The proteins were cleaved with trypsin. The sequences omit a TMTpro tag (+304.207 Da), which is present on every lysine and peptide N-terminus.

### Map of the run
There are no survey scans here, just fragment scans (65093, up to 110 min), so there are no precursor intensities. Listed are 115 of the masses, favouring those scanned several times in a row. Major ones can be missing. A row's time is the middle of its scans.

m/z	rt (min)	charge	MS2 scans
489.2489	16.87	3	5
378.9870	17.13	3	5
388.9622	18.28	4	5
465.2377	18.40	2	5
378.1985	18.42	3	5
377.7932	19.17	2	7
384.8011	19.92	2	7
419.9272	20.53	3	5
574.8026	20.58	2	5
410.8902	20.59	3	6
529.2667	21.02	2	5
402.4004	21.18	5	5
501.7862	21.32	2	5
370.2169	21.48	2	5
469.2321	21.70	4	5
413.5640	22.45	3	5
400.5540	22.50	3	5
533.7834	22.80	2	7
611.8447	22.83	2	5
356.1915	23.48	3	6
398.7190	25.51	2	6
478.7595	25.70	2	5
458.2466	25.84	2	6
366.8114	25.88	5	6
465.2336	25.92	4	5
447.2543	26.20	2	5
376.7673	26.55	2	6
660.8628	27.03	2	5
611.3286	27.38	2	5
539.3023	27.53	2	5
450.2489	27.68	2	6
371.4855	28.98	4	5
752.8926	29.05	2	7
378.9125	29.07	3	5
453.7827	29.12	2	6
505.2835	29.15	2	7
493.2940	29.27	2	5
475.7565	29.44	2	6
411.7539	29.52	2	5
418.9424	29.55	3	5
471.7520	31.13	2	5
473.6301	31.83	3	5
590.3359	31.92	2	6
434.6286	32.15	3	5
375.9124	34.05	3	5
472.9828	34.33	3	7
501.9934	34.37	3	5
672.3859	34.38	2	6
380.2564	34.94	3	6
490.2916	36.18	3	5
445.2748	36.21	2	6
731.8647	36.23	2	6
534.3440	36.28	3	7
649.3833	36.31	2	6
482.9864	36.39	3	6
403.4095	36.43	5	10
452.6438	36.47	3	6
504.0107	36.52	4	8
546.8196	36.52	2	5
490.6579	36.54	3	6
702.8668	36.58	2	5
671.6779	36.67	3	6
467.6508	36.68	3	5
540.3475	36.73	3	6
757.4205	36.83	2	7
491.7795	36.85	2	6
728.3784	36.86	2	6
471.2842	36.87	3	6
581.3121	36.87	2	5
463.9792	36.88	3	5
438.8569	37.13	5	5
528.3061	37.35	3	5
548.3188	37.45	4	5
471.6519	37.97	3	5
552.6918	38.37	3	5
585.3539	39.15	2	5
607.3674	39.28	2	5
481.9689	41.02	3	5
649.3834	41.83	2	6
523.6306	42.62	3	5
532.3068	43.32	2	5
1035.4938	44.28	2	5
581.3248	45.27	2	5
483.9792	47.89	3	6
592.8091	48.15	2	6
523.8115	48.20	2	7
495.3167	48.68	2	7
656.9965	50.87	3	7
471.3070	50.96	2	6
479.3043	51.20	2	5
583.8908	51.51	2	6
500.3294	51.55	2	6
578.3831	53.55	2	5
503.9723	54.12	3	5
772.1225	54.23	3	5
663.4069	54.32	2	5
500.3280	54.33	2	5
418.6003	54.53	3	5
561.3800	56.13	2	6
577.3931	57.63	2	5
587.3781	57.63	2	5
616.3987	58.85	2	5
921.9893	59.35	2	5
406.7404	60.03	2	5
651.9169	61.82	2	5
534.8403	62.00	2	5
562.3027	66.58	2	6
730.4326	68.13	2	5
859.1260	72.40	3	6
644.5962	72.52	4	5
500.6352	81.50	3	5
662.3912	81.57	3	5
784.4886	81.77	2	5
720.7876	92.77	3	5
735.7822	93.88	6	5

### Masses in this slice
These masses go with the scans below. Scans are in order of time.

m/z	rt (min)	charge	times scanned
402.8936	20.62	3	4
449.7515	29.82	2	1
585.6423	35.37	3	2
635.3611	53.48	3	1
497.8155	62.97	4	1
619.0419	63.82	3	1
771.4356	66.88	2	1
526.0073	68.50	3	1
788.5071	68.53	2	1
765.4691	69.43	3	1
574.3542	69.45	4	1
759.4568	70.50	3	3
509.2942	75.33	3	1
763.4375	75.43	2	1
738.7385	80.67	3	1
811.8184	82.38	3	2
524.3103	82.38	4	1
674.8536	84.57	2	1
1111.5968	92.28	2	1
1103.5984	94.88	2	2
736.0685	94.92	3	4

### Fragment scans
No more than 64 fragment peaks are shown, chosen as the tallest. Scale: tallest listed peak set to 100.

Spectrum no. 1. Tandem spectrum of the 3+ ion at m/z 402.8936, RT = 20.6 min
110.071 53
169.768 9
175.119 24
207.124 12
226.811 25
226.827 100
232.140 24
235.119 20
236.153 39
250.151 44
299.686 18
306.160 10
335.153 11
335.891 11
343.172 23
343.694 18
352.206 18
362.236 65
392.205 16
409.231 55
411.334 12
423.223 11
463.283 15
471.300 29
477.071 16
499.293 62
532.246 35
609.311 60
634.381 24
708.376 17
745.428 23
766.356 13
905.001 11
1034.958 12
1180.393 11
Peptide call: GHVAEPHR (confidence 0.99)
Identified fragments: y1 (175.119), y3 (409.231), y5 (609.311), y6 (708.376), y7²⁺ (423.223), b1 (362.236), b2 (499.293), b2²⁺ (250.151), b3²⁺ (299.686), y3-NH3 (392.205), a2 (471.300), int(PH-CO) (207.124), int(PH) (235.119), imm H (110.071)

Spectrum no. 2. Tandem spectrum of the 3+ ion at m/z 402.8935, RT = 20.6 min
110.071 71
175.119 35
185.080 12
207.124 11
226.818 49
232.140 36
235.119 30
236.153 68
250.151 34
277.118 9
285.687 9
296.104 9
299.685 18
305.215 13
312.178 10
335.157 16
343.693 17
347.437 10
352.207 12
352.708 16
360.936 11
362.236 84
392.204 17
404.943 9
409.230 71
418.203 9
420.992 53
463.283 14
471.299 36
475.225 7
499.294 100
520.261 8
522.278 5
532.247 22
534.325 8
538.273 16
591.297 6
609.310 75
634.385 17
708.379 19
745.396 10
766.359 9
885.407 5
Same precursor as scan 1 and at about the same time. The peaks in common include that scan's b1, b2, b2²⁺, b3²⁺, y1, y3, y5 and y6.
Peptide call: GHVAEPHR (confidence 0.99)
Identified fragments: y1 (175.119), y2 (312.178), y3 (409.230), y4 (538.273), y5 (609.310), y6 (708.379), b1 (362.236), b2 (499.294), b2²⁺ (250.151), b3²⁺ (299.685), y3-NH3 (392.204), y4-H2O (520.261), y5-H2O (591.297), a2 (471.299), int(PH-CO) (207.124), int(PH) (235.119), imm H (110.071), whole tag (305.215)

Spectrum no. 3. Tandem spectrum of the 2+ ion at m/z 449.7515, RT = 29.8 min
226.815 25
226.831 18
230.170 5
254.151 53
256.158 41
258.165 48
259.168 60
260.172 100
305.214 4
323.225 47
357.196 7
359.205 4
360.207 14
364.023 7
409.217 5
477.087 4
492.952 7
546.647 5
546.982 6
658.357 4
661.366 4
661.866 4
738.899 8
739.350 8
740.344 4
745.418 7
Peptide call: unknown

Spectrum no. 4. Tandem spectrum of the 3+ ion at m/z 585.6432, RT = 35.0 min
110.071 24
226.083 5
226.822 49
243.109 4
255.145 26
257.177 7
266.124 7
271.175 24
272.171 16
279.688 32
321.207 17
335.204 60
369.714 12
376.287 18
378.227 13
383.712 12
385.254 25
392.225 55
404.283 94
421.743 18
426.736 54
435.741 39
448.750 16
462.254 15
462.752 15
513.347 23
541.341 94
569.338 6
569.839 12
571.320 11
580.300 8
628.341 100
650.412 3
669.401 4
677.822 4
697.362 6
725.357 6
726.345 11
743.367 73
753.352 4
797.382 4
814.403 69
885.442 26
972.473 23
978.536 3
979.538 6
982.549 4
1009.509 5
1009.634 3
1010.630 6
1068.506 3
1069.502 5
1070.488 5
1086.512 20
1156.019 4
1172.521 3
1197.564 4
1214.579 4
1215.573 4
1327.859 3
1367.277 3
Peptide call: VHQNSAAN(deam)GGELPR (confidence 0.99)
Identified fragments: y2 (272.171), y3 (385.254), y5 (571.320), y6 (628.341), y7 (743.367), y8 (814.403), y9 (885.442), y10 (972.473), y11 (1086.512), y12 (1214.579), b1 (404.283), b2 (541.341), b2²⁺ (271.175), b3 (669.401), b3²⁺ (335.204), b4²⁺ (392.225), b5²⁺ (435.741), y2-NH3 (255.145), y7-H2O (725.357), y7-NH3 (726.345), y8-NH3 (797.382), y11-H2O (1068.506), b4-NH3²⁺ (383.712), b5-H2O²⁺ (426.736), b6-H2O²⁺ (462.254), a1 (376.287), a2 (513.347), int(QN) (243.109), int(HQ) (266.124), imm H (110.071), b6-H2O²⁺ M+1 (462.752), y12 M+1 (1215.573)

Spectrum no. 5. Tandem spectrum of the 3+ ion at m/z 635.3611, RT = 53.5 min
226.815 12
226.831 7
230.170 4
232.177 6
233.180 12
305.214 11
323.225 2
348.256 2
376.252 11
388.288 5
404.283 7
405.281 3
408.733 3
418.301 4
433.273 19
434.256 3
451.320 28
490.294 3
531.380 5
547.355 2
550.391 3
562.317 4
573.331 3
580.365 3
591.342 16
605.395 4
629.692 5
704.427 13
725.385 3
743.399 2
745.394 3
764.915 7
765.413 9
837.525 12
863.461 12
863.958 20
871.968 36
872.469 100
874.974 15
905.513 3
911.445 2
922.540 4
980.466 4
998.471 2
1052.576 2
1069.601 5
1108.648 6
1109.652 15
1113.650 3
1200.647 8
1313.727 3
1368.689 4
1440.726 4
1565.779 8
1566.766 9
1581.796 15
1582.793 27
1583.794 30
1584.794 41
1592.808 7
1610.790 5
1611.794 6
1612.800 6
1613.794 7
Peptide call: AGGTIMFSNNKR (confidence 0.99)
Identified fragments: y5 (922.540), y6 (1069.601), y7 (1200.647), y8 (1313.727), y11²⁺ (764.915), b1 (376.252), b2 (433.273), b3 (490.294), b4 (591.342), b5 (704.427), y5-NH3 (905.513), y6-NH3 (1052.576), b4-H2O (573.331), a1 (348.256), a2 (405.281), whole tag (305.214), y11²⁺ M+1 (765.413)

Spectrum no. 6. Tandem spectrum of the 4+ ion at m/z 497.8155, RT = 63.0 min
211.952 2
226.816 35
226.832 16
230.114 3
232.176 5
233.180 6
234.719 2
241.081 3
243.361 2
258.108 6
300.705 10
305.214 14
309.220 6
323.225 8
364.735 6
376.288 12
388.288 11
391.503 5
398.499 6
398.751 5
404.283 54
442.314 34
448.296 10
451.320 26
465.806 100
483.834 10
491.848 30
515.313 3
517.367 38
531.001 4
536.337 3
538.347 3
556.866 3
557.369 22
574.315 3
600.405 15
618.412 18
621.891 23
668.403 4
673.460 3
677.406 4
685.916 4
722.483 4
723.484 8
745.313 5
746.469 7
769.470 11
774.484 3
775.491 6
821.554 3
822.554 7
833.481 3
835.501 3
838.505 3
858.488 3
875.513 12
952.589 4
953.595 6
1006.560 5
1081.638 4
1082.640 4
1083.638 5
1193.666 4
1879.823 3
Peptide call: VLTQEMVKK (confidence 0.99)
Identified fragments: y1 (451.320), y2²⁺ (442.314), y3²⁺ (491.848), y4²⁺ (557.369), y5²⁺ (621.891), y6²⁺ (685.916), b1 (404.283), b2 (517.367), b3 (618.412), b4 (746.469), b5 (875.513), b6 (1006.560), b8²⁺ (769.470), y6-NH3²⁺ (677.406), b3-H2O (600.405), b5-NH3 (858.488), a1 (376.288), int(TQ) (230.114), int(QE) (258.108), whole tag (305.214)

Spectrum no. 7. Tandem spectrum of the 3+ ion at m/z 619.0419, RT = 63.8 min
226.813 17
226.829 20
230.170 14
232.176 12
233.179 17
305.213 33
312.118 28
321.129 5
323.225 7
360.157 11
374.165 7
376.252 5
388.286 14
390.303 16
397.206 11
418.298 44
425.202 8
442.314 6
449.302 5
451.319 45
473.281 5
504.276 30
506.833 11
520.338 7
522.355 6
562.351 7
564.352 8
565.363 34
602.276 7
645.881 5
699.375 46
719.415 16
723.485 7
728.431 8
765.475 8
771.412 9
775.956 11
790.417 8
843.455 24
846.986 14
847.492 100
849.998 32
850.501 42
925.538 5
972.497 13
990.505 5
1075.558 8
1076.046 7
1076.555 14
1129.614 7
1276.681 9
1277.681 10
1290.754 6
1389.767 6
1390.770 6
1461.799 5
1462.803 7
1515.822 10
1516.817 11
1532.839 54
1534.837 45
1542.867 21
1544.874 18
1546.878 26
Peptide call: LFYDEKK (confidence 0.99)
Identified fragments: y1 (451.319), y2²⁺ (442.314), y3²⁺ (506.833), y4²⁺ (564.352), y5 (1290.754), y5²⁺ (645.881), y6²⁺ (719.415), b1 (418.298), b2 (565.363), b3 (728.431), b4 (843.455), b5 (972.497), a1 (390.303), whole tag (305.213)

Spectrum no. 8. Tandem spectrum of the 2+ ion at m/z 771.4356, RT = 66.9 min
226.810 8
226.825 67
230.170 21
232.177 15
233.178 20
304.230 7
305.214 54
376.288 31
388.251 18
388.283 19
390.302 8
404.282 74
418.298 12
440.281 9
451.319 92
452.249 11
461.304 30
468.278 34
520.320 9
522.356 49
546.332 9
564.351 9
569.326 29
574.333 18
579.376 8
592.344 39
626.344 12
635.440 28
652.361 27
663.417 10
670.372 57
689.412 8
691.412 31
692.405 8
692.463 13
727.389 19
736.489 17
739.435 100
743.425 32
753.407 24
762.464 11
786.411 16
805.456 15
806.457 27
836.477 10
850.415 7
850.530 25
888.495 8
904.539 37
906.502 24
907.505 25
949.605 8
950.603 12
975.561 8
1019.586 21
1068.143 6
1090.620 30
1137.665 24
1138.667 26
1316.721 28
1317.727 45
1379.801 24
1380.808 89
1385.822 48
Peptide call: M(ox)WPDLQK (confidence 0.90)
Identified fragments: y1 (451.319), y2 (579.376), y3 (692.463), y5 (904.539), y6 (1090.620), b1 (452.249), b4 (850.415), b2-CH4SO (574.333), b4-CH4SO (786.411), parent-CH4SO²⁺ (739.435), whole tag (305.214)
Probable second peptide in the scan: VGMVNTLAK [z=2] - b2 (461.304), y2 (522.356), b3 (592.344), y3 (635.440), b4 (691.412), y4 (736.489), b5 (805.456), y5 (850.530), b6 (906.502), y6 (949.605), b7 (1019.586), y8 (1137.665)

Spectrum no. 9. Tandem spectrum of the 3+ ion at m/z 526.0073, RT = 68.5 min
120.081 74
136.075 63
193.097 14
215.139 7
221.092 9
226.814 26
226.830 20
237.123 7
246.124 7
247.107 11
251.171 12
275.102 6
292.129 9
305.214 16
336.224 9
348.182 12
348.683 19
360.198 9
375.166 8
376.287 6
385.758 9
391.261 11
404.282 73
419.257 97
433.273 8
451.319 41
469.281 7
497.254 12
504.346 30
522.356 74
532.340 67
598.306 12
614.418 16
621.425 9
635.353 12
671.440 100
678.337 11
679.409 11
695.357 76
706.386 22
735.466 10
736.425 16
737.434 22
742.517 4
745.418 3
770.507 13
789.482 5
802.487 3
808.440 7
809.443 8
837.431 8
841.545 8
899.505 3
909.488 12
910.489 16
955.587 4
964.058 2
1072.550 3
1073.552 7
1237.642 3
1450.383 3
Peptide call: VPIGVANVAK (confidence 0.99)
Identified fragments: y1 (451.319), y2 (522.356), y3 (621.425), y4 (735.466), b1 (404.282), b3 (614.418), b4 (671.440), b5 (770.507), b6 (841.545), b7 (955.587), y2-H2O (504.346), y5-NH3 (789.482), a1 (376.287), a5 (742.517), whole tag (305.214)
Probable second peptide in the scan: NIFGYQYTIPTHQGR [z=4] - y3 (360.198), y4 (497.254), b2 (532.340), y5 (598.306), b3 (679.409), y6 (695.357), b4 (736.425), y7 (808.440), y8 (909.488), y9 (1072.550)

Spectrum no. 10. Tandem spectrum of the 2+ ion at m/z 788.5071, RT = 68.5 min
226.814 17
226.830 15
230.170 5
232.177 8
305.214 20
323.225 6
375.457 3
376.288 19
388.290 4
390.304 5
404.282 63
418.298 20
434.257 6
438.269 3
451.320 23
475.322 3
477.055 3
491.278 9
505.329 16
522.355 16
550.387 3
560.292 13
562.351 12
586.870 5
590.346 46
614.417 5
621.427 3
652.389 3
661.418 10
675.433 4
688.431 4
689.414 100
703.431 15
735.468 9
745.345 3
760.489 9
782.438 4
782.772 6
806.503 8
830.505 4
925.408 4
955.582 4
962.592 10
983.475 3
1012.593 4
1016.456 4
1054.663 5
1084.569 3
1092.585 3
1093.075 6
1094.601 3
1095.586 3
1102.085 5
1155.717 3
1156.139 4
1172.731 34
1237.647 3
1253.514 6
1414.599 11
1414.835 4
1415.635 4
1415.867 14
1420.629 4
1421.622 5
Same neutral mass as scan 9, at another charge and at about the same time. Recurring here: scan 9's b1, b3, b7, y1, y2, y3 and y4.
Peptide call: VPIGVANVAK (confidence 0.99)
Identified fragments: y1 (451.320), y2 (522.355), y3 (621.427), y4 (735.468), y5 (806.503), y7 (962.592), y9 (1172.731), y9²⁺ (586.870), b1 (404.282), b3 (614.417), b7 (955.582), b8 (1054.663), y2-NH3 (505.329), y9-NH3 (1155.717), a1 (376.288), int(PIGVA) (438.269), whole tag (305.214)

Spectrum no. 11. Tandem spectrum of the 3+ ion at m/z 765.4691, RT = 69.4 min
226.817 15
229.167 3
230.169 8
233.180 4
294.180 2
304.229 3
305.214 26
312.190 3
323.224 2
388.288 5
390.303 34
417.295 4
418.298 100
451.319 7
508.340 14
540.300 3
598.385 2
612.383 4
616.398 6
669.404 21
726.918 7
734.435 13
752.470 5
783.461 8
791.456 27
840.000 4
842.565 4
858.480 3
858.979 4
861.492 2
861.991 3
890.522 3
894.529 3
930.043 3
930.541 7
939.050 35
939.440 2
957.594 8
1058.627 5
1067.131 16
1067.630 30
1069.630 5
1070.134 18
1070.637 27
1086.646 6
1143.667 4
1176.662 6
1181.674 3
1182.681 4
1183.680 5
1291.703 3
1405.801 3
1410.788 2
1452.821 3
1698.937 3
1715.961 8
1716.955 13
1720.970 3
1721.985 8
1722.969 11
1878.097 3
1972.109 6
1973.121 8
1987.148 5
Peptide call: IPTIIDNKGPEGK (confidence 0.99)
Identified fragments: y1 (451.319), y2 (508.340), y4 (734.435), y5 (791.456), y6²⁺ (612.383), y7²⁺ (669.404), y8 (1452.821), y8²⁺ (726.918), y9²⁺ (783.461), y10²⁺ (840.000), y11²⁺ (890.522), y12²⁺ (939.050), b1 (418.298), b3 (616.398), b5 (842.565), b6 (957.594), b8²⁺ (752.470), y12-H2O²⁺ (930.043), y12-NH3²⁺ (930.541), b3-H2O (598.385), a1 (390.303), int(PTI-H2O) (294.180), int(PTI) (312.190), int(PTIID) (540.300), whole tag (305.214)

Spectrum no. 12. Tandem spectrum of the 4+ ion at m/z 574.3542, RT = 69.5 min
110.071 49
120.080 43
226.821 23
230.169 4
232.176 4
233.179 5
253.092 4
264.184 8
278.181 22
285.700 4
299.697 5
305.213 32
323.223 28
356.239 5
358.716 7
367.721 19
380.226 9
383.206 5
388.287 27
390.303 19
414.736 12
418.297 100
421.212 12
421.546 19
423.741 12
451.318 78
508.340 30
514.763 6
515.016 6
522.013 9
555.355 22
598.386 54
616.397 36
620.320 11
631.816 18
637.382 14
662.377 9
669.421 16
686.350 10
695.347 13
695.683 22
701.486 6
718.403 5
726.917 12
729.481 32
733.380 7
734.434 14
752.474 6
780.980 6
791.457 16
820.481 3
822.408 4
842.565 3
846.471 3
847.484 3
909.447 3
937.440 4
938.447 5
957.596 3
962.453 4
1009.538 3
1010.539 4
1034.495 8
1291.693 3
The same neutral mass as scan 11, at another charge and at about the same time. Shared peaks include scan 11's b5, b6, b8²⁺, y1, y2, y4, y5 and y8²⁺.
Peptide call: IPTIIDNKGPEGK (confidence 0.99)
Identified fragments: y1 (451.318), y2 (508.340), y3 (637.382), y4 (734.434), y4²⁺ (367.721), y5 (791.457), y8²⁺ (726.917), b1 (418.297), b3 (616.397), b4 (729.481), b5 (842.565), b6 (957.596), b8²⁺ (752.474), b9²⁺ (780.980), y4-H2O²⁺ (358.716), y8-NH3²⁺ (718.403), b3-H2O (598.386), a1 (390.303), a4 (701.486), int(DNK) (662.377), whole tag (305.213)

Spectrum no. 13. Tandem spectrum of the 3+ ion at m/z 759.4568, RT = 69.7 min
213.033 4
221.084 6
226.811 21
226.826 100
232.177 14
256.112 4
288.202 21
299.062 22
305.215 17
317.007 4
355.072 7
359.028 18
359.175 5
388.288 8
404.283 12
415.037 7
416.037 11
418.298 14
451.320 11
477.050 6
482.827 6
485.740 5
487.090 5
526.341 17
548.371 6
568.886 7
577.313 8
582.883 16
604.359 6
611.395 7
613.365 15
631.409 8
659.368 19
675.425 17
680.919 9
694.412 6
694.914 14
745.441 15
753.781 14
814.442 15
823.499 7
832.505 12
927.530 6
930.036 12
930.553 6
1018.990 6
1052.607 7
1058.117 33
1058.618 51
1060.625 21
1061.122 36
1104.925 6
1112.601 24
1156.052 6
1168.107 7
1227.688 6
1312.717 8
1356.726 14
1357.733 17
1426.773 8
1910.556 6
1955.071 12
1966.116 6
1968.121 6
Peptide call: IKNSIGQLSNPVQ(deam)IR (confidence 0.98)
Identified fragments: y2 (288.202), y5 (613.365), y7 (814.442), y8 (927.530), y10 (1112.601), y12 (1312.717), y13 (1426.773), y14²⁺ (930.036), b1 (418.298), b3²⁺ (482.827), b4²⁺ (526.341), b5²⁺ (582.883), b6²⁺ (611.395), b7²⁺ (675.425), b10²⁺ (832.505), b12²⁺ (930.553), b10-H2O²⁺ (823.499), parent-NH3³⁺ (753.781), whole tag (305.215)

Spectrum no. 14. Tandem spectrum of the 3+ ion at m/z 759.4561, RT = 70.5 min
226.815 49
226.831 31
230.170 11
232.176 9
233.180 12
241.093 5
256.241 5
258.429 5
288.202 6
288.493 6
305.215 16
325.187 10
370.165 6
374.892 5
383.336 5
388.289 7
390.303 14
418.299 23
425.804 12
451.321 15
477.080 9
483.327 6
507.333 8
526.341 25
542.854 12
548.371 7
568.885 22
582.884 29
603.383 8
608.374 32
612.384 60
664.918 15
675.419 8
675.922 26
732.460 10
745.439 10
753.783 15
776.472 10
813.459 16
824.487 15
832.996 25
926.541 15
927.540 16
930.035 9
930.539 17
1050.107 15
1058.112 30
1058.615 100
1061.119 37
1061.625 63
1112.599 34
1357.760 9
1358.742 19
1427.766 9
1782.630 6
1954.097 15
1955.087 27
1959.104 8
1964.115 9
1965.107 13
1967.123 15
The same precursor as scan 13. A modification may sit on another residue here, which would move the fragments between the two sites. Shared peaks include scan 13's b1, b4²⁺, b5²⁺, y2, y10 and y14²⁺.
Peptide call: IKNSIGQ(deam)LSNPVQIR (confidence 0.95)
Identified fragments: y2 (288.202), y5 (612.384), y7 (813.459), y8 (926.541), y10 (1112.599), y14²⁺ (930.035), b1 (418.299), b2²⁺ (425.804), b4²⁺ (526.341), b5²⁺ (582.884), b7²⁺ (675.922), b8²⁺ (732.460), b10²⁺ (832.996), b10-NH3²⁺ (824.487), a1 (390.303), parent-NH3³⁺ (753.783), int(PVQ) (325.187), whole tag (305.215), y8 M+1 (927.540), y14²⁺ M+1 (930.539)

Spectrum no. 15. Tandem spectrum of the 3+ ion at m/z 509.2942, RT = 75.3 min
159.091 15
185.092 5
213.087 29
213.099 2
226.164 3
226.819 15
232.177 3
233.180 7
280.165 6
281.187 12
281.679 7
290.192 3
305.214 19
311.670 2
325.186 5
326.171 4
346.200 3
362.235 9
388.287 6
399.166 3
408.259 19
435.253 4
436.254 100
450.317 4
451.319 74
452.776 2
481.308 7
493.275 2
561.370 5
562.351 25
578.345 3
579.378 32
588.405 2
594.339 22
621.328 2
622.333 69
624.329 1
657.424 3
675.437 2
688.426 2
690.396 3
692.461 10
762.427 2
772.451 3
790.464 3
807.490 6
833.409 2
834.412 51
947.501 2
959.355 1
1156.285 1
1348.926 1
Compared with scan 8, this peptide measures about 16.00 Da lighter. Shared peaks include scan 8's y1, y2 and y3. Shifted by that mass: that scan's b1 to 436.254, b4 to 834.412.
Peptide call: MWPDLQK (confidence 0.99)
Identified fragments: y1 (451.319), y1²⁺ (226.164), y2 (579.378), y2²⁺ (290.192), y3 (692.461), y4 (807.490), y5²⁺ (452.776), b1 (436.254), b2 (622.333), b4 (834.412), b5 (947.501), y2-H2O (561.370), y2-NH3 (562.351), y2-NH3²⁺ (281.679), y3-NH3 (675.437), y4-NH3 (790.464), a1 (408.259), a2 (594.339), int(PD-CO) (185.092), int(PD) (213.087), int(PDL) (326.171), int(WPD) (399.166), imm W (159.091), whole tag (305.214)

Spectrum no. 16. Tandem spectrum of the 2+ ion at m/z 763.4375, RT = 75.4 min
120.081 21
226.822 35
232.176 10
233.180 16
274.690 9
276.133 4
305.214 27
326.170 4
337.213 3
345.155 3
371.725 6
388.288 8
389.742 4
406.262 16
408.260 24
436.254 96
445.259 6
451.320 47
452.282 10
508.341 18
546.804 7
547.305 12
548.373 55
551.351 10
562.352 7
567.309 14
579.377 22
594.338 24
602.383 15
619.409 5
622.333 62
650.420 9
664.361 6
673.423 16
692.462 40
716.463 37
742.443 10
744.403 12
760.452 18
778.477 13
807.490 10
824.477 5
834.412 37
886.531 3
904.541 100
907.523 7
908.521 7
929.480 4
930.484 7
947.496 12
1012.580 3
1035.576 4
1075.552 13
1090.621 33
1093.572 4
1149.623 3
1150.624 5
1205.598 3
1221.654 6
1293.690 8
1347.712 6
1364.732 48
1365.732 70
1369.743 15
The same neutral mass as scan 15, at another charge and at about the same time. The peaks in common include scan 15's b1, b2, b4, b5, y1, y2, y3 and y4.
Peptide call: MWPDLQK (confidence 0.99)
Identified fragments: y1 (451.320), y2 (579.377), y3 (692.462), y4 (807.490), y5 (904.541), y6 (1090.621), b1 (436.254), b2 (622.333), b4 (834.412), b5 (947.496), b6 (1075.552), y2-NH3 (562.352), y5-H2O (886.531), b5-H2O (929.480), a1 (408.260), a2 (594.338), int(PDL) (326.170), whole tag (305.214)
Probable second peptide in the scan: FVVQYATDSM(ox)TSQGK [z=3] - y2 (508.341), b2 (551.351), b3 (650.420), b4 (778.477), y5 (824.477), b6 (1012.580)

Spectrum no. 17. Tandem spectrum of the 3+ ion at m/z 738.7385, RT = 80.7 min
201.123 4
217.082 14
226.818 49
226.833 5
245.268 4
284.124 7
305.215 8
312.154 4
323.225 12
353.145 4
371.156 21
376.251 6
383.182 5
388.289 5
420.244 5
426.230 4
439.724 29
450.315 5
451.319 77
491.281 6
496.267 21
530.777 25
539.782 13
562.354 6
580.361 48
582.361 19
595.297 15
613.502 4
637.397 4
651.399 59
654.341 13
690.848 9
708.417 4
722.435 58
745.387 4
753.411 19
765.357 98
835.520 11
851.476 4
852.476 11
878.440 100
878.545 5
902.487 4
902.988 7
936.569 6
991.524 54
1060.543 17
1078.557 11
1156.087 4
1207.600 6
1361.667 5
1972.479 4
Peptide call: DTEDIISEATLAAEK (confidence 0.99)
Identified fragments: y1 (451.319), y2 (580.361), y3 (651.399), y4 (722.435), y5 (835.520), y6 (936.569), b1 (420.244), b4 (765.357), b5 (878.440), b6 (991.524), b7 (1078.557), b8 (1207.600), y2-H2O (562.354), b7-H2O (1060.543), b10-H2O (1361.667), int(IS) (201.123), int(SE) (217.082), whole tag (305.215)

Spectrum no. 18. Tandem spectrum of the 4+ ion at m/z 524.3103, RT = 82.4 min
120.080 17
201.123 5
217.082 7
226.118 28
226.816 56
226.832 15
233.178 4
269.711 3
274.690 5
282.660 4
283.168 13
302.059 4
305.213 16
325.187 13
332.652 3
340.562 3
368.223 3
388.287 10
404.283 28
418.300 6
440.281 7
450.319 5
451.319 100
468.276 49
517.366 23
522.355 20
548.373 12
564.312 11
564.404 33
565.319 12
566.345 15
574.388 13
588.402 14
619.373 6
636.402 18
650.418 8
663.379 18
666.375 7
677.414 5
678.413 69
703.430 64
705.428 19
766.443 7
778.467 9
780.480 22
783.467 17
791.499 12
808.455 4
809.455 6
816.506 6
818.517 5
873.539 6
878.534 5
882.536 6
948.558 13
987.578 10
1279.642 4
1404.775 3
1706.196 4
Peptide call: VLADIGNPQVFNAK (confidence 0.99)
Identified fragments: y1 (451.319), y2 (522.355), y3 (636.402), y4 (783.467), y5 (882.536), b1 (404.283), b2 (517.366), b3 (588.402), b4 (703.430), b5 (816.506), b6 (873.539), b7 (987.578), y3-NH3 (619.373), y4-NH3 (766.443), int(PQV) (325.187), imm F (120.080), whole tag (305.213)

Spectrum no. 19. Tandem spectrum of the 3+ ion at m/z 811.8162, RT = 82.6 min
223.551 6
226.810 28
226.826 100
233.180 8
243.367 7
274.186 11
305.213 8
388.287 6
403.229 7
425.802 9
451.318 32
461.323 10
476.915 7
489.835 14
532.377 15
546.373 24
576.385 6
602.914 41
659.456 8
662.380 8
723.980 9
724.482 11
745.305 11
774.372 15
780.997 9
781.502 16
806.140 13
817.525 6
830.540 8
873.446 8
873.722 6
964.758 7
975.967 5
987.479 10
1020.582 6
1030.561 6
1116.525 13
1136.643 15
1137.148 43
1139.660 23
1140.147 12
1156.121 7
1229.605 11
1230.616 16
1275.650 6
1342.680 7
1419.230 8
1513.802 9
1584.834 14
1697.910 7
Peptide call: KIAGILLENVAQGDEVR (confidence 0.99)
Identified fragments: y2 (274.186), y3 (403.229), y7 (774.372), y8 (873.446), y9 (987.479), y10 (1116.525), y11 (1229.605), y12 (1342.680), b2²⁺ (425.802), b3²⁺ (461.323), b4²⁺ (489.835), b5²⁺ (546.373), b6²⁺ (602.914), b7²⁺ (659.456), b8²⁺ (723.980), b9²⁺ (780.997), b10²⁺ (830.540), parent-NH3³⁺ (806.140), whole tag (305.213), b8²⁺ M+1 (724.482), b9²⁺ M+1 (781.502), y11 M+1 (1230.616)

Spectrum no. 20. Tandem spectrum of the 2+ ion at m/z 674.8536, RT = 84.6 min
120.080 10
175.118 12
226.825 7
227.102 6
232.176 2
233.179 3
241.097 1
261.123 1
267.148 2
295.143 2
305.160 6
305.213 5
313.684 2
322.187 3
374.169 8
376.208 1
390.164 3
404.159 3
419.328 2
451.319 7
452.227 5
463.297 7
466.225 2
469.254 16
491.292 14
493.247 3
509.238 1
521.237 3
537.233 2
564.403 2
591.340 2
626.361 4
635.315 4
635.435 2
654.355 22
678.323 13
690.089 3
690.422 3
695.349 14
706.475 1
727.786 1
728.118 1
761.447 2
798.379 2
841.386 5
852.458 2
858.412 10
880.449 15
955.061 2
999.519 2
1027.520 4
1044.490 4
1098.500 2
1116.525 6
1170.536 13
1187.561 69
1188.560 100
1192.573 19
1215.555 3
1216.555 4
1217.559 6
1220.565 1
Peptide call: WYPEFFR (confidence 0.99)
Identified fragments: y1 (175.118), y2 (322.187), y3 (469.254), y5 (695.349), y6 (858.412), b1 (491.292), b2 (654.355), b4 (880.449), b5 (1027.520), y2-NH3 (305.160), y3-NH3 (452.227), y5-NH3 (678.323), y6-NH3 (841.386), a1 (463.297), a2 (626.361), a4 (852.458), a5 (999.519), int(PEF) (374.169), int(YPE) (390.164), int(PEFF) (521.237), int(YPEF) (537.233), imm F (120.080), whole tag (305.213)

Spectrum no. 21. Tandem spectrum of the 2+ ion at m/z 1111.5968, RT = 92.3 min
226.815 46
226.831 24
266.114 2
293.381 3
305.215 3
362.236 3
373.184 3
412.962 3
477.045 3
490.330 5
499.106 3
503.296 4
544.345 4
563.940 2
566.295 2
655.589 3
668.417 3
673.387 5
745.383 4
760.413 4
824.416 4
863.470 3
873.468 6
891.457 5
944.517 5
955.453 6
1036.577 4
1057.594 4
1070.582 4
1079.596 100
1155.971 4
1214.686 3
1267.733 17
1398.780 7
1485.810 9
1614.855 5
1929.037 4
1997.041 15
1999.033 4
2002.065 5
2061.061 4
Peptide call: GM(ox)VESMPLLALQELTGGR (confidence 0.99)
Identified fragments: y5 (503.296), y8 (873.468), y9 (944.517), y10 (1057.594), y12 (1267.733), y13 (1398.780), y14 (1485.810), y15 (1614.855), b1 (362.236), b5 (824.416), b6 (955.453), y4-NH3 (373.184), b3-CH4SO (544.345), b4-CH4SO (673.387), b5-CH4SO (760.413), b6-CH4SO (891.457), parent-CH4SO²⁺ (1079.596), whole tag (305.215)

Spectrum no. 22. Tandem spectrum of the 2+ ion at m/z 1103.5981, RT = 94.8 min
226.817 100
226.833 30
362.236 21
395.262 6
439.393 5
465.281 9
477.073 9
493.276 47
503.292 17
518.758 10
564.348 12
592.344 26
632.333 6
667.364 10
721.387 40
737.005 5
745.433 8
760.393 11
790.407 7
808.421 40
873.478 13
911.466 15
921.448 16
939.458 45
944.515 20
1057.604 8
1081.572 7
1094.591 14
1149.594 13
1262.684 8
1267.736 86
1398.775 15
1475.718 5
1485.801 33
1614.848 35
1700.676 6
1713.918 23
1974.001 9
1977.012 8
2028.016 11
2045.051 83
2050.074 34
Against scan 21, the neutral mass is about 16.00 Da lighter. Recurring here: that scan's y5, y8, y9, y10, y12, y13, y14 and y15. Shifted by that mass: scan 21's b5 to 808.421, b6 to 939.458.
Peptide call: GMVESMPLLALQELTGGR (confidence 0.99)
Identified fragments: y5 (503.292), y6 (632.333), y7 (760.393), y8 (873.478), y9 (944.515), y10 (1057.604), y12 (1267.736), y13 (1398.775), y14 (1485.801), y15 (1614.848), y16 (1713.918), b1 (362.236), b2 (493.276), b3 (592.344), b4 (721.387), b5 (808.421), b6 (939.458), b8 (1149.594), b9 (1262.684), b5-H2O (790.407), b6-H2O (921.448), a2 (465.281), a3 (564.348), a6 (911.466), parent-H2O²⁺ (1094.591), int(PLLA) (395.262)

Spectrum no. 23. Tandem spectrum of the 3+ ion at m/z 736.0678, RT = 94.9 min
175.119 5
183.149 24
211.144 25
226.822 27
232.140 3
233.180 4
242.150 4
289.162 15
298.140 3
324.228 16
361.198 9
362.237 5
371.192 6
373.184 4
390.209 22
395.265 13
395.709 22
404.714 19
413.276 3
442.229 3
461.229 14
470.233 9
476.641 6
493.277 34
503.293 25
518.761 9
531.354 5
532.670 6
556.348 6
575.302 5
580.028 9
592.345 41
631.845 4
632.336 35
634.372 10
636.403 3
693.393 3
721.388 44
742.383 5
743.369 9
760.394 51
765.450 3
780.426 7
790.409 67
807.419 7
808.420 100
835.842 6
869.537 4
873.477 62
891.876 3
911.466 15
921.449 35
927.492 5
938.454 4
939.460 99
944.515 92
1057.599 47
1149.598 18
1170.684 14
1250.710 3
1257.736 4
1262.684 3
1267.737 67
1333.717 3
The same neutral mass as scan 22, in a different charge state and at about the same time. The peaks in common include scan 22's b9, y5, y6, y7, y8, y9, y10 and y12.
Peptide call: GMVESMPLLALQELTGGR (confidence 0.99)
Identified fragments: y1 (175.119), y2 (232.140), y3 (289.162), y4 (390.209), y5 (503.293), y6 (632.336), y7 (760.394), y8 (873.477), y9 (944.515), y10 (1057.599), y11 (1170.684), y12 (1267.737), y12²⁺ (634.372), b1 (362.237), b2 (493.277), b3 (592.345), b4 (721.388), b5 (808.420), b6 (939.460), b8 (1149.598), b9 (1262.684), b10 (1333.717), y4-NH3 (373.184), y7-H2O (742.383), y7-NH3 (743.369), y9-NH3 (927.492), y12-NH3 (1250.710), b5-H2O (790.409), b6-H2O (921.449), a4 (693.393), a5 (780.426), a6 (911.466), int(PL-CO) (183.149), int(PL) (211.144), int(LQ) (242.150), int(PLL) (324.228), int(LQE) (371.192), int(PLLA) (395.265), int(ALQE) (442.229)

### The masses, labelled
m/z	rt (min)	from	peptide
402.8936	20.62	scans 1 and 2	GHVAEPHR
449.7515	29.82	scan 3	not assigned
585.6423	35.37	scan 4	VHQNSAAN(deam)GGELPR
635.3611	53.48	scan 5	AGGTIMFSNNKR
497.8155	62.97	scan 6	VLTQEMVKK
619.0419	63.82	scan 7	LFYDEKK
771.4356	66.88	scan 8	M(ox)WPDLQK
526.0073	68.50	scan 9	VPIGVANVAK
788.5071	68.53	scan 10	VPIGVANVAK
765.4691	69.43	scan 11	IPTIIDNKGPEGK
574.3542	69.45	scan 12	IPTIIDNKGPEGK
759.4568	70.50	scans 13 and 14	IKNSIGQLSNPVQ(deam)IR
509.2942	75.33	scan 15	MWPDLQK
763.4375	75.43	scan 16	MWPDLQK
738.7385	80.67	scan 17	DTEDIISEATLAAEK
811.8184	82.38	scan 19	KIAGILLENVAQGDEVR
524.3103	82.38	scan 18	VLADIGNPQVFNAK
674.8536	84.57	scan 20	WYPEFFR
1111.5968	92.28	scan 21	GM(ox)VESMPLLALQELTGGR
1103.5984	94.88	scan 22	GMVESMPLLALQELTGGR
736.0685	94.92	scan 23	GMVESMPLLALQELTGGR